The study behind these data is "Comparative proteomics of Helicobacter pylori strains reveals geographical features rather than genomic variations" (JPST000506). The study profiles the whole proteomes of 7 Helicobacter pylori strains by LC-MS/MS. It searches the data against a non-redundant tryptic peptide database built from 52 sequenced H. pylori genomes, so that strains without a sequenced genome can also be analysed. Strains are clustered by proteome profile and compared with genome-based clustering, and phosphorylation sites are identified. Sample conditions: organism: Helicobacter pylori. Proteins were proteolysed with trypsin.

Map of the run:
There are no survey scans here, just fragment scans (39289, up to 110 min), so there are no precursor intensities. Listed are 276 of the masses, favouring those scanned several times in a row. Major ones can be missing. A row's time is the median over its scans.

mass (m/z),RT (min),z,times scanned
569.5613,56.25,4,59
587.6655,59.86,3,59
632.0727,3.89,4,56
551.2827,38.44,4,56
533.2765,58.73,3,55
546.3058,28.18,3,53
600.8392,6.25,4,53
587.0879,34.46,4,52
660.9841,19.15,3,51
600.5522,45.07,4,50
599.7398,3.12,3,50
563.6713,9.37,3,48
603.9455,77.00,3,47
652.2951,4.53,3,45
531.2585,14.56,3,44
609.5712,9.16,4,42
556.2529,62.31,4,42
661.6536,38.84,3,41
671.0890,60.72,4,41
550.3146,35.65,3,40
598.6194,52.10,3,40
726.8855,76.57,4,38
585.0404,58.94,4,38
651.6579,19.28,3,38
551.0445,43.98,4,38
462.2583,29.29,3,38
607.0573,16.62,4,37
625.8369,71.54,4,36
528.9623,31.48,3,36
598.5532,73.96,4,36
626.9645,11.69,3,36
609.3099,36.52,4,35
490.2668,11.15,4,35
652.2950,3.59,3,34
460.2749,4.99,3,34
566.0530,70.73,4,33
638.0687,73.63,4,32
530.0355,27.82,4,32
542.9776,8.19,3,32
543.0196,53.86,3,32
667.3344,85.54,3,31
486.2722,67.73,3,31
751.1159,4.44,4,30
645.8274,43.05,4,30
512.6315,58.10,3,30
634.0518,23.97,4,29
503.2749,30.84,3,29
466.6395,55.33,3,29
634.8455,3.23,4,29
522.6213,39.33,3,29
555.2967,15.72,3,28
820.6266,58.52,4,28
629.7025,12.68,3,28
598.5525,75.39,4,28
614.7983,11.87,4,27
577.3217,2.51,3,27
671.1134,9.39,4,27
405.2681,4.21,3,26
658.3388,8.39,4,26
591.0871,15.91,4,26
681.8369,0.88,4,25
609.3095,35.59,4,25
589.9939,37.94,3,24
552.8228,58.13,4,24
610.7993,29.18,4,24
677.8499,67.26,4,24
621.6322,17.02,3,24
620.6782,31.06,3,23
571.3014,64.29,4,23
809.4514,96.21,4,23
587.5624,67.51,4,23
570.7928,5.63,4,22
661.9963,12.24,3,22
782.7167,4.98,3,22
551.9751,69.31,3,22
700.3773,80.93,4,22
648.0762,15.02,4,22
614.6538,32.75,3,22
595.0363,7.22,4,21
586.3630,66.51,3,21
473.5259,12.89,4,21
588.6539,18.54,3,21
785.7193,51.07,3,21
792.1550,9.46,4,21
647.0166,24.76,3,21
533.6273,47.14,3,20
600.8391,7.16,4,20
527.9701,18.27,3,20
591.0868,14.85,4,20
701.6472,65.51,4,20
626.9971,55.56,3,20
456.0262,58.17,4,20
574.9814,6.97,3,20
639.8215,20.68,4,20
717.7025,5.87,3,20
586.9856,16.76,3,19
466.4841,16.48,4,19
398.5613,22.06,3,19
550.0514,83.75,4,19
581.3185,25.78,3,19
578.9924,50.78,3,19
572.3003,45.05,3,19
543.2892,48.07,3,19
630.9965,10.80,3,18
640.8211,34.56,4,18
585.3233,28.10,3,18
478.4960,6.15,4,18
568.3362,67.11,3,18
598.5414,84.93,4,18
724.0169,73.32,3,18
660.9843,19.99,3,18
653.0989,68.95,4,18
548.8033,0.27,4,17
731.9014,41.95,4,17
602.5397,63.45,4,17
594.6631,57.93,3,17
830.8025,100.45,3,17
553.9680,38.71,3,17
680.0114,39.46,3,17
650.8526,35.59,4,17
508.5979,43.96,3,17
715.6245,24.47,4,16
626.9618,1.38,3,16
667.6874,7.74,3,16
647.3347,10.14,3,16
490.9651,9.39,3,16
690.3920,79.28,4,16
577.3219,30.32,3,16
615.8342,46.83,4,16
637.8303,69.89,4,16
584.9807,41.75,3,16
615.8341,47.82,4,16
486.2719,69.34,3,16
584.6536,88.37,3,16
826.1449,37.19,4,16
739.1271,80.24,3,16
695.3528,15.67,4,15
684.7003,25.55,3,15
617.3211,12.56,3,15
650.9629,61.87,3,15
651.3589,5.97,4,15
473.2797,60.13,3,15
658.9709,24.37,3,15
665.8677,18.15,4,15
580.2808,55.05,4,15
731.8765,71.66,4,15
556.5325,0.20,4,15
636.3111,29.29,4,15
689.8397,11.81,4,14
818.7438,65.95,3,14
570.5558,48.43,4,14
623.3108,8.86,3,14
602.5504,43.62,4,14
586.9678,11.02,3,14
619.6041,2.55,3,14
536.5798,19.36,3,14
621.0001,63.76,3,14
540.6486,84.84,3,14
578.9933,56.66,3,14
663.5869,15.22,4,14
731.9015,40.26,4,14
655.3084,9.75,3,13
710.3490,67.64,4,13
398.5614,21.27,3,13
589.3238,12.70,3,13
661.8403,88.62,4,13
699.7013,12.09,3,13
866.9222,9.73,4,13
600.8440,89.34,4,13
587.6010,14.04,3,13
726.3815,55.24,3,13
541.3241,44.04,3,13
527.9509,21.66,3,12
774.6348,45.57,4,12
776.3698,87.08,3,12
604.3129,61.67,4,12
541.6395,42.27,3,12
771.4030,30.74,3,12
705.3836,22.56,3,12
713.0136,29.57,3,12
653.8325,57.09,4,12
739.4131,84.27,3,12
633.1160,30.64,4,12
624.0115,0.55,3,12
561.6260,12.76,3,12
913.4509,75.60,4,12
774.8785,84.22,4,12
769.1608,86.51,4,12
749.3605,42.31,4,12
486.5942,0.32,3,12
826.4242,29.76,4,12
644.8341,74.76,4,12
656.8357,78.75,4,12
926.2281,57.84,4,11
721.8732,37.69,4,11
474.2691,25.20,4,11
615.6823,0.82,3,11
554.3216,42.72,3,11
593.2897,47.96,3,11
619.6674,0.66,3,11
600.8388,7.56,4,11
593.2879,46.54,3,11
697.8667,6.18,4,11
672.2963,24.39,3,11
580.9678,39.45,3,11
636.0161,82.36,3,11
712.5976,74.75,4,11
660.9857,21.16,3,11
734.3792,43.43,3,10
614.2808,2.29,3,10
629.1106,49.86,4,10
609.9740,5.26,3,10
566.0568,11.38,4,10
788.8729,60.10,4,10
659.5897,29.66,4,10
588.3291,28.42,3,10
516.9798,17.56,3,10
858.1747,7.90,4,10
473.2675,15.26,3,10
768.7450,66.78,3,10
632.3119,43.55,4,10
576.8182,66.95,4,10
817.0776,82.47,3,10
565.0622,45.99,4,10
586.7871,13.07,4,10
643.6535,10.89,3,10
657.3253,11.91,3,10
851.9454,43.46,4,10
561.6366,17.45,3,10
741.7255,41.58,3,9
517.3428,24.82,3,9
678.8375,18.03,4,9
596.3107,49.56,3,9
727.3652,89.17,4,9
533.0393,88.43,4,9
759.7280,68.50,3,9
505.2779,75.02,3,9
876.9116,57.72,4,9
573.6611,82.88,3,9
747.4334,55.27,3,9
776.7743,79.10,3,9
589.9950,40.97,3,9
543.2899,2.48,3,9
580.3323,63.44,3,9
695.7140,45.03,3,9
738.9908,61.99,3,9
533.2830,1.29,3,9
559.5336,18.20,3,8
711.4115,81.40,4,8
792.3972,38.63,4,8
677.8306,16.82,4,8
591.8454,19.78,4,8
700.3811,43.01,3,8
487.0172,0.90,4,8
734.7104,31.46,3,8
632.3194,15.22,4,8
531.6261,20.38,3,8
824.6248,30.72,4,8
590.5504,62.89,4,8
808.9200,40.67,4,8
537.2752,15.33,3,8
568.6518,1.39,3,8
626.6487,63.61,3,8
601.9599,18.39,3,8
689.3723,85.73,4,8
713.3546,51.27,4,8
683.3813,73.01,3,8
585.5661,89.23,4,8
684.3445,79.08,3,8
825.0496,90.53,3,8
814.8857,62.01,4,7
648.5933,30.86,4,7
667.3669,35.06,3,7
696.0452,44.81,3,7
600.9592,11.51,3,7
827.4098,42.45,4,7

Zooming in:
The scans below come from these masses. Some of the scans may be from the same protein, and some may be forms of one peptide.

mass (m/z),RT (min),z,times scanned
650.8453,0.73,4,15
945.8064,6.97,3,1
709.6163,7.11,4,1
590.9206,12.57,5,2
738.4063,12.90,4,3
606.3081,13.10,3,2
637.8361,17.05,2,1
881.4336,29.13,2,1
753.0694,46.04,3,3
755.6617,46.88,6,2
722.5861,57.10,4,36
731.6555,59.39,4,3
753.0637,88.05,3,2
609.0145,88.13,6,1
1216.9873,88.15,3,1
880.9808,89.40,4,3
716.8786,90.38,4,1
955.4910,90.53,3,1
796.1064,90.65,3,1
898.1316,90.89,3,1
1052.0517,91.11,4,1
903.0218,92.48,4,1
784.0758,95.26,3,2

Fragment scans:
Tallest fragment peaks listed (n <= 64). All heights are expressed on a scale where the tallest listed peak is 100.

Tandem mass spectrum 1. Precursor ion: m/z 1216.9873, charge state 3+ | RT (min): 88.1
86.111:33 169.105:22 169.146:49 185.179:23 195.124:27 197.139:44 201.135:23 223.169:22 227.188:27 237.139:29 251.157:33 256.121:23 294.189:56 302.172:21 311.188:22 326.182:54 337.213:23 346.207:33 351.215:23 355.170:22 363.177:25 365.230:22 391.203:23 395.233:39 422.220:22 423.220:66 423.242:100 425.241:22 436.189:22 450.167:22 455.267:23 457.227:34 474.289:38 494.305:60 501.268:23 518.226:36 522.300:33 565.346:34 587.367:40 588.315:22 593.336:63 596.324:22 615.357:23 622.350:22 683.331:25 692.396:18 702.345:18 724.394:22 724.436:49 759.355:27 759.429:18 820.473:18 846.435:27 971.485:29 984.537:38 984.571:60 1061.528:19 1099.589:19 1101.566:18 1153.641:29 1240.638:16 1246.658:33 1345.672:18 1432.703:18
Ranking:
* LLTYNGDLALVGLPPVEVAPALSVFDFIHLGNRK | 60%
* another sequence or form | 40%
From: a variant or close relative of Alcohol dehydrogenase (BB432_03775, A0AAX0RHU4), if the peptide is right
Assigned peaks: 294.19 y5²⁺, 474.29 y4, 587.37 y5, 588.32 b5-NH3, 724.44 y6, 759.36 b7-H2O, 820.47 y7-NH3, 984.57 y8, 1099.59 y9, 1153.64 y21²⁺, 1246.66 y10

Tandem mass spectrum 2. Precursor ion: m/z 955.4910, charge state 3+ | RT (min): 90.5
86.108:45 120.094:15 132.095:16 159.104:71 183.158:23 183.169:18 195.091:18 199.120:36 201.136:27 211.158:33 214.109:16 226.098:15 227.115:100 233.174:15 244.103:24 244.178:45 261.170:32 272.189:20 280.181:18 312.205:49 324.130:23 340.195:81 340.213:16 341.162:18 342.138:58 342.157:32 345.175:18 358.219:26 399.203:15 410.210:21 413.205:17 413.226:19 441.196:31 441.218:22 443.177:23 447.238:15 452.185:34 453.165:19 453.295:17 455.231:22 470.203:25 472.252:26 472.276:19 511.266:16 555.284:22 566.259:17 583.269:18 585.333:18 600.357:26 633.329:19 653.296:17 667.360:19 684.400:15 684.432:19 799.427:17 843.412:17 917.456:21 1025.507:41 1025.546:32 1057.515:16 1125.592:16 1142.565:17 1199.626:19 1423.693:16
Ranking:
* ENPEIIFIWWISPLTPEDVLNNPK | 85%
* another sequence or form | 15%
From: a variant or close relative of ABC transporter substrate-binding protein (HG562_07875, A0AAE7TS00)
Assigned peaks: 324.13 b3-NH3, 340.20 y3-H2O, 358.22 y3, 441.20 int(PEDV), 443.18 int(TPED), 447.24 int(FIW), 452.19 b4-H2O, 453.17 b4-NH3, 455.23 y4-NH3, 470.20 b4, 472.25 y4, 555.28 y10-NH3²⁺, 566.26 b5-NH3, 583.27 b5, 585.33 y5, 667.36 y6-NH3, 684.40 y6, 799.43 y7, 843.41 b7, 1025.51 y9, 1125.59 b9-NH3, 1142.57 b9, 1423.69 y13

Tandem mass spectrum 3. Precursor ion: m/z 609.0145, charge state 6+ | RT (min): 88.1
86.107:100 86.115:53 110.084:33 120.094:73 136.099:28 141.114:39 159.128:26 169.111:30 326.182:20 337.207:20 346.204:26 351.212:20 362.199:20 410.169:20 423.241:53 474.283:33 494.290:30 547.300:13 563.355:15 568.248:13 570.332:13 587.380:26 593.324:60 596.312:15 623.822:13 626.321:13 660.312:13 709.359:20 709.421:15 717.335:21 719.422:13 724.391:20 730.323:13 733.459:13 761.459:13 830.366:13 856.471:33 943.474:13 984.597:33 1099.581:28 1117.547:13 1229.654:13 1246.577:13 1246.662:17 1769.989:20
Ranking:
* LLTYNGDLALVGLPPVEVAPALSVFDFIHLGNRK | 60%
* another sequence or form | 40%
From: a variant or close relative of Alcohol dehydrogenase (BB432_03775, A0AAX0RHU4), if the peptide is right
Assigned peaks: 474.28 y4, 570.33 y5-NH3, 587.38 y5, 623.82 y10²⁺, 943.47 b9-H2O, 984.60 y8, 1099.58 y9, 1229.65 y10-NH3, 1246.66 y10

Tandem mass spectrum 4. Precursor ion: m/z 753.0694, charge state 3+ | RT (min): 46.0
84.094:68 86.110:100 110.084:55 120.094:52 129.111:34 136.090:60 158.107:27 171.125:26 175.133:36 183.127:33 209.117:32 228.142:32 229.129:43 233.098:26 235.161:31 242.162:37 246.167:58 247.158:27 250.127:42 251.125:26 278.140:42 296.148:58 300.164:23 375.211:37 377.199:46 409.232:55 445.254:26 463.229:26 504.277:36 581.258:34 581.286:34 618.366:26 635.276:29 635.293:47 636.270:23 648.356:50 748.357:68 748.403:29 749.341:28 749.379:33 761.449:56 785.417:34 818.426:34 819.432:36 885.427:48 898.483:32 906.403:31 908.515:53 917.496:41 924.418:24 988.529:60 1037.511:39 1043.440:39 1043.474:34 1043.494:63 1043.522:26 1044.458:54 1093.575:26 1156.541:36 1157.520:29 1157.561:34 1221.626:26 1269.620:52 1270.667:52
Ranking:
* SLEDFLGQEHLIGKDAPLFK | 30%
* SLEDFIGQEHLIGKDAPLFK | 30%
* NKGLYHLIAIEQESSKNNAK | 5%
* another sequence or form | 35%
From: Replication-associated recombination protein A (AM496_07940, A0ABD4B3L7), if the peptide is right
Assigned peaks for the first candidate: 635.29 b11²⁺, 748.40 y13²⁺, 898.48 y16-NH3²⁺, 1156.54 b10, 1157.56 b10 13C, 1269.62 b11

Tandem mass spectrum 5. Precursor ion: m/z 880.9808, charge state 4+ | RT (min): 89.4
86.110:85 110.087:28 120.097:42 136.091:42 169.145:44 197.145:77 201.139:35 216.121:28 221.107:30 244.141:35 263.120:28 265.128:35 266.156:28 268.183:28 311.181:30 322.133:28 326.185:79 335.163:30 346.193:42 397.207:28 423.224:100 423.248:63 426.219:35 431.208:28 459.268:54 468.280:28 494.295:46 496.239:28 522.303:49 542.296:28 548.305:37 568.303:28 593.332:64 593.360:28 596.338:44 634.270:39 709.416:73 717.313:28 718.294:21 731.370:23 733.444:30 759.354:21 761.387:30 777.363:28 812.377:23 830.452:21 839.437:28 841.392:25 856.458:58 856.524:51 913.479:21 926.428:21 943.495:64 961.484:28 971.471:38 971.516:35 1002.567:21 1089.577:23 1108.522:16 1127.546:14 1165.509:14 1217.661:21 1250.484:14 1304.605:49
Ranking:
* LLTYNGDLALVGLPPVEVAPALSVFDFIHLGNR | 90%
From: a variant or close relative of Alcohol dehydrogenase (BB432_03775, A0AAX0RHU4)
Assigned peaks: 346.19 y3, 397.21 int(EVAP), 423.22 int(PPVE), 459.27 y4, 468.28 int(PALSV), 593.33 int(PPVEVA), 596.34 y5, 709.42 y6, 759.35 b7-H2O, 777.36 b7, 839.44 y7-NH3, 856.46 y7, 943.50 b9-H2O, 961.48 b9, 971.52 y8, 1089.58 y20²⁺, 1217.66 y10

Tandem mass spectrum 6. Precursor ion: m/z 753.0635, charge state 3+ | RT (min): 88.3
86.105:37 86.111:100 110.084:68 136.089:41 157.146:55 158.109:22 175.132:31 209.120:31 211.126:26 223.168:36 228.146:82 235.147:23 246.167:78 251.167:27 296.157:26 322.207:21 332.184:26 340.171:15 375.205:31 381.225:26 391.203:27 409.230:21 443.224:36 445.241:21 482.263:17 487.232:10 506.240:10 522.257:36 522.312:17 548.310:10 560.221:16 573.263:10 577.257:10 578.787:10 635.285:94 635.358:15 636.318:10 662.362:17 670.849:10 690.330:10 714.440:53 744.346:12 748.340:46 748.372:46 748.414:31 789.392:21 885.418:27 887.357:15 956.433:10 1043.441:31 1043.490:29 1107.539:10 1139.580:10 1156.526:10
Ranking:
* SLEDFLGQEHLIGKDAPLFK | 30%
* SLEDFIGQEHLIGKDAPLFK | 30%
* EEPKHTASSGTPPAPETPPAKK | 5%
* another sequence or form | 35%
From: Replication-associated recombination protein A (AM496_07940, A0ABD4B3L7), if the peptide is right
Assigned peaks for the first candidate: 578.79 b10²⁺, 635.29 b11²⁺, 744.35 b7-H2O, 748.41 y13²⁺, 1156.53 b10

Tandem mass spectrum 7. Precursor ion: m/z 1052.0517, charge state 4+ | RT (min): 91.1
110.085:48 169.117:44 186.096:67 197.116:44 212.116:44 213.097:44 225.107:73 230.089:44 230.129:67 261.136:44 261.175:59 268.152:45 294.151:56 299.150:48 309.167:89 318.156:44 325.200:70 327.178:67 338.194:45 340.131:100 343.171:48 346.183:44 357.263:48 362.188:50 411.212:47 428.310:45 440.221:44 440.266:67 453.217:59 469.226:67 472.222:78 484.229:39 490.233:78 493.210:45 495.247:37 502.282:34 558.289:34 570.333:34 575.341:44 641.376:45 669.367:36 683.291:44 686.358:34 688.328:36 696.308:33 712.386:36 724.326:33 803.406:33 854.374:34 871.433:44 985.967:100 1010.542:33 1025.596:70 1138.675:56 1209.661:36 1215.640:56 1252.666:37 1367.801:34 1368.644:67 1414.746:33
Ranking:
* YPTQITLMVLSHDIENDLQVSALNAASAALFLSHIAPIK | 60%
* another sequence or form | 40%
From: a variant or close relative of Polyribonucleotide nucleotidyltransferase (pnp, O25812), if the peptide is right
Assigned peaks: 472.22 b4-H2O, 490.23 b4, 686.36 b6-H2O, 871.43 b15²⁺, 985.97 b17²⁺, 1025.60 y9, 1138.68 y10, 1367.80 y13

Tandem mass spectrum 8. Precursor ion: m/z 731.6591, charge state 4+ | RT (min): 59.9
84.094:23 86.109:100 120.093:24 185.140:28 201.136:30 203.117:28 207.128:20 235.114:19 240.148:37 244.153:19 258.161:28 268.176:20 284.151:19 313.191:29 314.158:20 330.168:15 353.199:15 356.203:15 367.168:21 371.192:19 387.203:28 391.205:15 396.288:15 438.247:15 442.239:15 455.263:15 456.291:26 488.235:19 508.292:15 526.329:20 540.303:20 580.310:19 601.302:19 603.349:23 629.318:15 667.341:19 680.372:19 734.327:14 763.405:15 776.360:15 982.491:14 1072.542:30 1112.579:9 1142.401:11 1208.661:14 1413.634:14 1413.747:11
Ranking: unidentified

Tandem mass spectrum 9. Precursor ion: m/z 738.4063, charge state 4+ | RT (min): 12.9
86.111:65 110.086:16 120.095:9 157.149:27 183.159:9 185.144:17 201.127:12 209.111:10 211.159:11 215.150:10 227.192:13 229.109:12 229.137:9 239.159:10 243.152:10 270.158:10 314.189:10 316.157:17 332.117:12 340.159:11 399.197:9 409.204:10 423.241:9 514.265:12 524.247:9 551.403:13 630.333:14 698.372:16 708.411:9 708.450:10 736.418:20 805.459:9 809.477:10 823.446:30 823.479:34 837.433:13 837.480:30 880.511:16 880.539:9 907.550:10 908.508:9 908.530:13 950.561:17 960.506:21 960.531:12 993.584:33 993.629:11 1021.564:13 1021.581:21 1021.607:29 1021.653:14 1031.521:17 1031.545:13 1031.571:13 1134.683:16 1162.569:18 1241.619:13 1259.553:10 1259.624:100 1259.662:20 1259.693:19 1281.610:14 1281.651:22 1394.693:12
Ranking:
* ALEEVRPILIESDLLPMAHSSILFTR | 90%
From: Polyribonucleotide nucleotidyltransferase (pnp, O25812)
Assigned peaks: 316.16 int(SDL), 423.24 y3, 514.27 int(EEVR), 630.33 y11²⁺, 698.37 b6, 736.42 y6, 805.46 y7-H2O, 823.48 y7, 837.48 b15-H2O²⁺, 880.54 a8, 908.53 b8, 960.53 y8, 1021.61 b9, 1031.57 y9, 1134.68 b10, 1162.57 y10, 1241.62 y11-H2O, 1259.66 y11

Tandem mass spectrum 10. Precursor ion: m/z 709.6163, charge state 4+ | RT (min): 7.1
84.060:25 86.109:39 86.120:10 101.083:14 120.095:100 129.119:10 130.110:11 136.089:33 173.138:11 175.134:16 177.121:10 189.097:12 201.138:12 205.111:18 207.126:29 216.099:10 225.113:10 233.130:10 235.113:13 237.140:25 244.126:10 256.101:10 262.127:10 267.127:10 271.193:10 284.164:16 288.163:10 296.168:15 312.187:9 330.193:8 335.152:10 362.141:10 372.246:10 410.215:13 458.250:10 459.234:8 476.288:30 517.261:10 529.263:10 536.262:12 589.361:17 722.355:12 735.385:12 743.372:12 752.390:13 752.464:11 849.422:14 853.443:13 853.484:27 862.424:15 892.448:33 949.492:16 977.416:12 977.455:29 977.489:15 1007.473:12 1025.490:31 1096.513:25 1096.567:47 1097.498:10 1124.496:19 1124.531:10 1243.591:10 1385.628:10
Ranking:
* SFGSRSLNAGFFGGIQLAGDTYISTLR | 90%
From: a variant or close relative of Adhesin (alpB, A0PAR3)
Assigned peaks: 136.09 y2-NH3²⁺, 235.11 b2, 476.29 y4, 517.26 b5-H2O, 589.36 y5, 735.39 b7, 849.42 b8, 853.48 y7, 949.49 y18-H2O²⁺, 977.49 b10, 1025.49 y9, 1096.57 y10, 1124.53 b11, 1385.63 b14

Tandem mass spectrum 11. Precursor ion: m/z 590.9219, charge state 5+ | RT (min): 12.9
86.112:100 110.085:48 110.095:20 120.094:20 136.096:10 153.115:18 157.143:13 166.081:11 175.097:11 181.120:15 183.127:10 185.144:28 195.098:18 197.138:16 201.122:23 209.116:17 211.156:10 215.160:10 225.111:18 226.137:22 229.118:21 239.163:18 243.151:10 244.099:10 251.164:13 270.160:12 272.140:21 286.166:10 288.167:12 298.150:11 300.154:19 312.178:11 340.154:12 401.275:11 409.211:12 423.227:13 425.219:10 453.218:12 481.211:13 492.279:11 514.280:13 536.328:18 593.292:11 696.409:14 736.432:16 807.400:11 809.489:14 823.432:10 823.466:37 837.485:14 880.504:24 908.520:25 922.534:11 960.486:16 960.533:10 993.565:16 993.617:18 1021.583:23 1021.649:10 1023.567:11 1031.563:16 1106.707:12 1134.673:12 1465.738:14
Same neutral mass as scan 9, in a different charge state and at about the same time. Recurring here: that scan's b8, b10, y6, y7, y8 and y9.
Ranking:
* ALEEVRPILIESDLLPMAHSSILFTR | 90%
From: Polyribonucleotide nucleotidyltransferase (pnp, O25812)
Assigned peaks: 286.17 a3, 423.23 y3, 425.22 b4-H2O, 536.33 y4, 736.43 y6, 823.47 y7, 837.49 b15-H2O²⁺, 908.52 b8, 960.53 y8, 993.62 a9, 1021.58 b9, 1031.56 y9, 1134.67 b10, 1465.74 b13

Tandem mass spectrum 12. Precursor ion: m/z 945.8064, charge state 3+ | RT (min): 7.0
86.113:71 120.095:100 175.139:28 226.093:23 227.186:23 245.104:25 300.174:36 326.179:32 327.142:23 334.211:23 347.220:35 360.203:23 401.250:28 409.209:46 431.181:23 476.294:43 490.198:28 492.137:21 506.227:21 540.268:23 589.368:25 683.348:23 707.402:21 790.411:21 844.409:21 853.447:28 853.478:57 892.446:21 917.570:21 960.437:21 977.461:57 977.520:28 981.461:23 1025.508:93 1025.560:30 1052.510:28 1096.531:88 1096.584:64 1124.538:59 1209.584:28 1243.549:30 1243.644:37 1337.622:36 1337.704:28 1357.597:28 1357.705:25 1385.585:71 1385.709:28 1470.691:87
Same neutral mass as scan 10, at another charge and at about the same time. The peaks in common include scan 10's b11, y4, y5, y7, y9 and y10.
Ranking:
* SFGSRSLNAGFFGGIQLAGDTYISTLR | 90%
From: a variant or close relative of Adhesin (alpB, A0PAR3)
Assigned peaks: 476.29 y4, 540.27 y10-NH3²⁺, 589.37 y5, 853.48 y7, 960.44 b10-NH3, 977.46 b10, 1025.51 y9, 1096.58 y10, 1124.54 b11, 1337.70 y12, 1385.71 b14

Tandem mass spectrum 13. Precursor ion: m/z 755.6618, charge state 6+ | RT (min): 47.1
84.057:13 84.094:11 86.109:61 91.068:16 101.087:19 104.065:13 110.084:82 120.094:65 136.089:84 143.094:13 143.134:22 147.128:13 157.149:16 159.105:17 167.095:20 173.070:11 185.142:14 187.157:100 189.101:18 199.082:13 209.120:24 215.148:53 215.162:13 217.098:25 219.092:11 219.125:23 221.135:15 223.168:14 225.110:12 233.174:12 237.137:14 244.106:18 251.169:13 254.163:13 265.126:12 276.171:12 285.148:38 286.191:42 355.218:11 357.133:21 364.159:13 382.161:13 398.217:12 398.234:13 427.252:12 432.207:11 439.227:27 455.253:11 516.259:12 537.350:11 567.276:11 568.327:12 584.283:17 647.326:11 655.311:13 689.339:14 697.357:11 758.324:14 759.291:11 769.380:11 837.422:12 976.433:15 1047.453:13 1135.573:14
Ranking:
* EMNSSNLYMSMSSWC(cam)YTHSLDGAGLFLFDHAAEEYEHAK | 60%
* another sequence or form | 40%
From: Bacterial non-heme ferritin (ftnA, P52093), if the peptide is right
Assigned peaks: 355.22 y3, 357.13 b3-H2O, 647.33 y5, 758.32 b7-H2O, 759.29 b7-NH3, 976.43 y8, 1047.45 y9

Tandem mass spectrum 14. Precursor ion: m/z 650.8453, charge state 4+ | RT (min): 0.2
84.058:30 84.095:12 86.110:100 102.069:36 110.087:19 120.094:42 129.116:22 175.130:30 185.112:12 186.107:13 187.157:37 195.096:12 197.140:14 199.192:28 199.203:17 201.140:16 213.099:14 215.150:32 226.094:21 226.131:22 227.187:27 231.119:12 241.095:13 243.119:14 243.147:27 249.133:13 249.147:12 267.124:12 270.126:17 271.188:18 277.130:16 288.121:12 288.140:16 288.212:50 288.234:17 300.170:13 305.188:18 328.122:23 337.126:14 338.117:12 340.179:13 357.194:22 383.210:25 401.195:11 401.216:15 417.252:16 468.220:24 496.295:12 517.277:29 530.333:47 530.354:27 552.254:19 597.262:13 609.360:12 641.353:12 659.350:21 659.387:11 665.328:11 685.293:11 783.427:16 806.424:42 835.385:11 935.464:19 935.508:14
Ranking: none found

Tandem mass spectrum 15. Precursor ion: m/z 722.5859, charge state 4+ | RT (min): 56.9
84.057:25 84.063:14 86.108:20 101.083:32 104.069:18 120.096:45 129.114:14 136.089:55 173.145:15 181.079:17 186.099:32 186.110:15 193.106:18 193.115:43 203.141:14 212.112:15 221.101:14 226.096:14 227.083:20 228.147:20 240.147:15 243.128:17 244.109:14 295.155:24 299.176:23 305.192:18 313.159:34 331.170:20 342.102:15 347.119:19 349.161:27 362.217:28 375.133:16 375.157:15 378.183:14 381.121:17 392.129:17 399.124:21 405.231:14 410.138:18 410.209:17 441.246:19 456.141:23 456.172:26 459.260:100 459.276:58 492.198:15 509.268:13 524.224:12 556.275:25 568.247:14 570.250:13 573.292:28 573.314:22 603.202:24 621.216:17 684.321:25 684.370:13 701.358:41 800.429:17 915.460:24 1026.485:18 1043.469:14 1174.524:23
Ranking: no peptide assigned

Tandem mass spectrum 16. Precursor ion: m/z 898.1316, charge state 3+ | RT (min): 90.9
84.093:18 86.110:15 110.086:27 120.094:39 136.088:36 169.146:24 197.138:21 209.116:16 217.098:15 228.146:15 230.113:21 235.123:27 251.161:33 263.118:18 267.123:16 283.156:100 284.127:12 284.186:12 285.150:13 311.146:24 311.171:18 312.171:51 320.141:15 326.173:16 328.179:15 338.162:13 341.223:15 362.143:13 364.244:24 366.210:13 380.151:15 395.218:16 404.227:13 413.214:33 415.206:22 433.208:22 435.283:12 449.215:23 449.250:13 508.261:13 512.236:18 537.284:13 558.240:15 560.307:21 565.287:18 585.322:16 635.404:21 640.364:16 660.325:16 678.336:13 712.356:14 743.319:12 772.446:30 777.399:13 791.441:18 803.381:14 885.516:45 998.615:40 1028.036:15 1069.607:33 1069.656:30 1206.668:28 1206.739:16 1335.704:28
Ranking:
* YFMPVDTYIGGIEHAILHLLYAR | 90%
From: Leucine--tRNA ligase (leuS, Q9ZJ63)
Assigned peaks: 228.15 y2-H2O, 311.15 b2, 635.40 y5, 772.45 y6, 803.38 b14-H2O²⁺, 885.52 y7, 998.62 y8, 1028.04 y18²⁺, 1069.66 y9, 1206.74 y10, 1335.70 y11

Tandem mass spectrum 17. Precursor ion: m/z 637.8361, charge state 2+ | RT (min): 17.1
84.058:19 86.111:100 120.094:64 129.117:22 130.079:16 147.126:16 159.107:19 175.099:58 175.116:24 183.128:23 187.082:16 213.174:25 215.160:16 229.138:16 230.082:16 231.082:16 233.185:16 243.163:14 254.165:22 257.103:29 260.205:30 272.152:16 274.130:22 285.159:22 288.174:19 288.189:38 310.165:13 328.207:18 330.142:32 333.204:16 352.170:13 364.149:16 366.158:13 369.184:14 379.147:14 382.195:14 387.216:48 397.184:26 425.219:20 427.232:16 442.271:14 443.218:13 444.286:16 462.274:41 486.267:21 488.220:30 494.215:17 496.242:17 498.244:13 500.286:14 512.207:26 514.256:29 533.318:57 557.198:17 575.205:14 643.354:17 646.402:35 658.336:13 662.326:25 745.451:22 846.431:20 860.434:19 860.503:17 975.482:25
Ranking: no confident match

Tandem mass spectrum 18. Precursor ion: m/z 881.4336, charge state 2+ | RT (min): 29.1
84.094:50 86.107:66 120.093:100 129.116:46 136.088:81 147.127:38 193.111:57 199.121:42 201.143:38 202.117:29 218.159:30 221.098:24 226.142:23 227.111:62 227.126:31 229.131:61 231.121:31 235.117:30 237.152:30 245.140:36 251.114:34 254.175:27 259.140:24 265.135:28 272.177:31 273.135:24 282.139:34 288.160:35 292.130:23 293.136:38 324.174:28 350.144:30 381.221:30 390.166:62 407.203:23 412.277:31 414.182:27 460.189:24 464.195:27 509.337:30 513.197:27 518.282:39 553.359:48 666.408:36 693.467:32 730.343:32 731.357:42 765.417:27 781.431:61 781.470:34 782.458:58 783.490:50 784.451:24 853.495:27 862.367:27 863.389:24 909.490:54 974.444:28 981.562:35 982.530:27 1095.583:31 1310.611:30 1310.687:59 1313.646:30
Ranking: not identified

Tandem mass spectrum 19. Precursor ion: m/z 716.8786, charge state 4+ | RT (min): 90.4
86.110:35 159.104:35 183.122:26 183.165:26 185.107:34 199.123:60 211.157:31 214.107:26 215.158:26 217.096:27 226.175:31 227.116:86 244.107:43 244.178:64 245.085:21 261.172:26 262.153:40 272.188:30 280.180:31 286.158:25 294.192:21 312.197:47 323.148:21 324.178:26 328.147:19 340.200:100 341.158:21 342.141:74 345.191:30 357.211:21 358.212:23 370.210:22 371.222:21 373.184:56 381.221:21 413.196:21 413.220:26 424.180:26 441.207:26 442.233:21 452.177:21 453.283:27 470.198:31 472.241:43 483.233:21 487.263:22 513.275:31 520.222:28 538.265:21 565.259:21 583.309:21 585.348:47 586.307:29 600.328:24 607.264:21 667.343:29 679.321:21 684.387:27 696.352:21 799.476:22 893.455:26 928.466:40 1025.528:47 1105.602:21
Same neutral mass as scan 2, at another charge and at about the same time. Shared peaks include scan 2's b4, y3, y4, y6 and y9.
Ranking:
* ENPEIIFIWWISPLTPEDVLNNPK | 85%
* another sequence or form | 15%
From: a variant or close relative of ABC transporter substrate-binding protein (HG562_07875, A0AAE7TS00)
Assigned peaks: 312.20 int(PLT), 323.15 b3-H2O, 328.15 int(TPE), 340.20 y3-H2O, 341.16 b3, 358.21 y3, 441.21 int(PEDV), 442.23 int(DVLN), 452.18 b4-H2O, 470.20 b4, 472.24 y4, 513.28 y9²⁺, 565.26 b5-H2O, 585.35 y5, 679.32 b6-NH3, 684.39 y6, 696.35 b6, 928.47 y8, 1025.53 y9

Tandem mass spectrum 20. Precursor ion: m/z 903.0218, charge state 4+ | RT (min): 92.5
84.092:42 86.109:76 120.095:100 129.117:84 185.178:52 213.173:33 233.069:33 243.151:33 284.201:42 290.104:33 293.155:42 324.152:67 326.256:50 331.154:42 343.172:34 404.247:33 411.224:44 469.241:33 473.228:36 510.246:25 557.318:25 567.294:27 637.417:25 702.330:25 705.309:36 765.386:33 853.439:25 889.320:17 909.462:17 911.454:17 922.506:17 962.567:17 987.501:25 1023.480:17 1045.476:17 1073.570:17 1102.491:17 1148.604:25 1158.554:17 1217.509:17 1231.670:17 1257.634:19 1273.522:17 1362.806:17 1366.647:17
Ranking: not identified

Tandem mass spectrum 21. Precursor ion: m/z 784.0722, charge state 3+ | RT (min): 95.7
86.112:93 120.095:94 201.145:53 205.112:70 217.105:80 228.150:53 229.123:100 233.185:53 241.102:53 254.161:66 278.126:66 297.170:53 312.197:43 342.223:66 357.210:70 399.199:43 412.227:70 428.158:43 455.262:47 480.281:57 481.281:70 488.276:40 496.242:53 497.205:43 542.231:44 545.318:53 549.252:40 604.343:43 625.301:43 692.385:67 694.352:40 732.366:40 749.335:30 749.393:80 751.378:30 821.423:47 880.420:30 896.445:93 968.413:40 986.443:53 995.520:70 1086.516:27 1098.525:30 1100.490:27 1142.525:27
Ranking: unassigned

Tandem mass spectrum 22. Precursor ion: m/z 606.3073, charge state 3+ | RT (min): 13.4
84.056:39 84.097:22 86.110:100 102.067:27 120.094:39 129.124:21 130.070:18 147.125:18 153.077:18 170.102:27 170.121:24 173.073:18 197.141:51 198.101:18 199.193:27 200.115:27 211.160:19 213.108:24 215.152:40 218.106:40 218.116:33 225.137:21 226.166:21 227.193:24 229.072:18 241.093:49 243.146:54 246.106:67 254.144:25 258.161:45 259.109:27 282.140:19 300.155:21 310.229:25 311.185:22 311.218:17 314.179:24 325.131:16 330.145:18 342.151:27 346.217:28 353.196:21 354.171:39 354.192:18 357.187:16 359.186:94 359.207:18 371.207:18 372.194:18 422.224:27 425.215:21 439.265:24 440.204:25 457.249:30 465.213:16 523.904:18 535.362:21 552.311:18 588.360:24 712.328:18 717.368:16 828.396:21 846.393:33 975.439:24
Ranking:
* NMILEQLEEELEAQK | 90%
From: a variant or close relative of Ribonuclease Y (rny, O25455)
Assigned peaks: 229.07 b2-NH3, 342.15 b3-NH3, 346.22 y3, 359.19 b3, 457.25 y4-H2O, 712.33 b6-NH3, 717.37 y6, 828.40 y7-H2O, 846.39 y7, 975.44 y8

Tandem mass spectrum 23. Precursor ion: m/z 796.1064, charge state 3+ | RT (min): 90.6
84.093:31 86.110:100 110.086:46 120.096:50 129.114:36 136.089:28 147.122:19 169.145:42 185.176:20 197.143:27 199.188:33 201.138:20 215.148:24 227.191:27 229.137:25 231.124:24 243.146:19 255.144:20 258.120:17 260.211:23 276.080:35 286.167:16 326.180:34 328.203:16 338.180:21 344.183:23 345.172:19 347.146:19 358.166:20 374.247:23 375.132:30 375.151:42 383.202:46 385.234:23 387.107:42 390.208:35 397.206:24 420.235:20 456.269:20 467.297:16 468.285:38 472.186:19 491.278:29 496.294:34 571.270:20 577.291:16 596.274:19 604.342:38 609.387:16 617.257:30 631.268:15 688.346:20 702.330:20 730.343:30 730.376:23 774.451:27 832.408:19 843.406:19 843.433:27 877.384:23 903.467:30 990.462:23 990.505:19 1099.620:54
Ranking:
* ILEC(cam)DVIFLAIPVEGIIAC(cam)LK | 99%
From: prephenate dehydrogenase (HG562_06790, A0AAE7P629)
Assigned peaks: 199.19 a2, 420.24 y3, 491.28 y4, 604.34 y5, 631.27 b5, 730.34 b6, 774.45 y7, 843.43 b7, 903.47 y8, 990.51 b8, 1099.62 y10

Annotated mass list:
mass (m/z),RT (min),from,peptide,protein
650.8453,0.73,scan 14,unlabelled,-
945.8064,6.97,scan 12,SFGSRSLNAGFFGGIQLAGDTYISTLR,a variant or close relative of alpB
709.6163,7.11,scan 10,SFGSRSLNAGFFGGIQLAGDTYISTLR,a variant or close relative of alpB
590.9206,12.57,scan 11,ALEEVRPILIESDLLPMAHSSILFTR,pnp
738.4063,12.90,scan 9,ALEEVRPILIESDLLPMAHSSILFTR,pnp
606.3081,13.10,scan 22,NMILEQLEEELEAQK,a variant or close relative of rny
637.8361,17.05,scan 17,unlabelled,-
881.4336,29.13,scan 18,unlabelled,-
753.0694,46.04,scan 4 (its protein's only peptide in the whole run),SLEDFLGQEHLIGKDAPLFK (only a guess),"Replication-associated recombination protein A (A0ABD4B3L7), if the peptide is right (rests on one peptide)"
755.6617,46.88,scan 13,EMNSSNLYMSMSSWC(cam)YTHSLDGAGLFLFDHAAEEYEHAK (uncertain),"ftnA, if the peptide is right"
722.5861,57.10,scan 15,unlabelled,-
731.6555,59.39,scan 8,unlabelled,-
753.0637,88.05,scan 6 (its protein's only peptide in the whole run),SLEDFLGQEHLIGKDAPLFK (only a guess),"Replication-associated recombination protein A (A0ABD4B3L7), if the peptide is right (rests on one peptide)"
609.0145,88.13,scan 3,LLTYNGDLALVGLPPVEVAPALSVFDFIHLGNRK (uncertain),"a variant or close relative of Alcohol dehydrogenase (A0AAX0RHU4), if the peptide is right"
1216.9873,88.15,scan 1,LLTYNGDLALVGLPPVEVAPALSVFDFIHLGNRK (uncertain),"a variant or close relative of Alcohol dehydrogenase (A0AAX0RHU4), if the peptide is right"
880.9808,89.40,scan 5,LLTYNGDLALVGLPPVEVAPALSVFDFIHLGNR,a variant or close relative of Alcohol dehydrogenase (A0AAX0RHU4)
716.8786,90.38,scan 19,ENPEIIFIWWISPLTPEDVLNNPK,a variant or close relative of ABC transporter substrate-binding protein (A0AAE7TS00)
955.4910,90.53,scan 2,ENPEIIFIWWISPLTPEDVLNNPK,a variant or close relative of ABC transporter substrate-binding protein (A0AAE7TS00)
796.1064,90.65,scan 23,ILEC(cam)DVIFLAIPVEGIIAC(cam)LK,prephenate dehydrogenase (A0AAE7P629)
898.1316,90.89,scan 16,YFMPVDTYIGGIEHAILHLLYAR,leuS
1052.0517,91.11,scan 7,YPTQITLMVLSHDIENDLQVSALNAASAALFLSHIAPIK (uncertain),"a variant or close relative of pnp, if the peptide is right"
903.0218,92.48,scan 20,unlabelled,-
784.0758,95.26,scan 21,unlabelled,-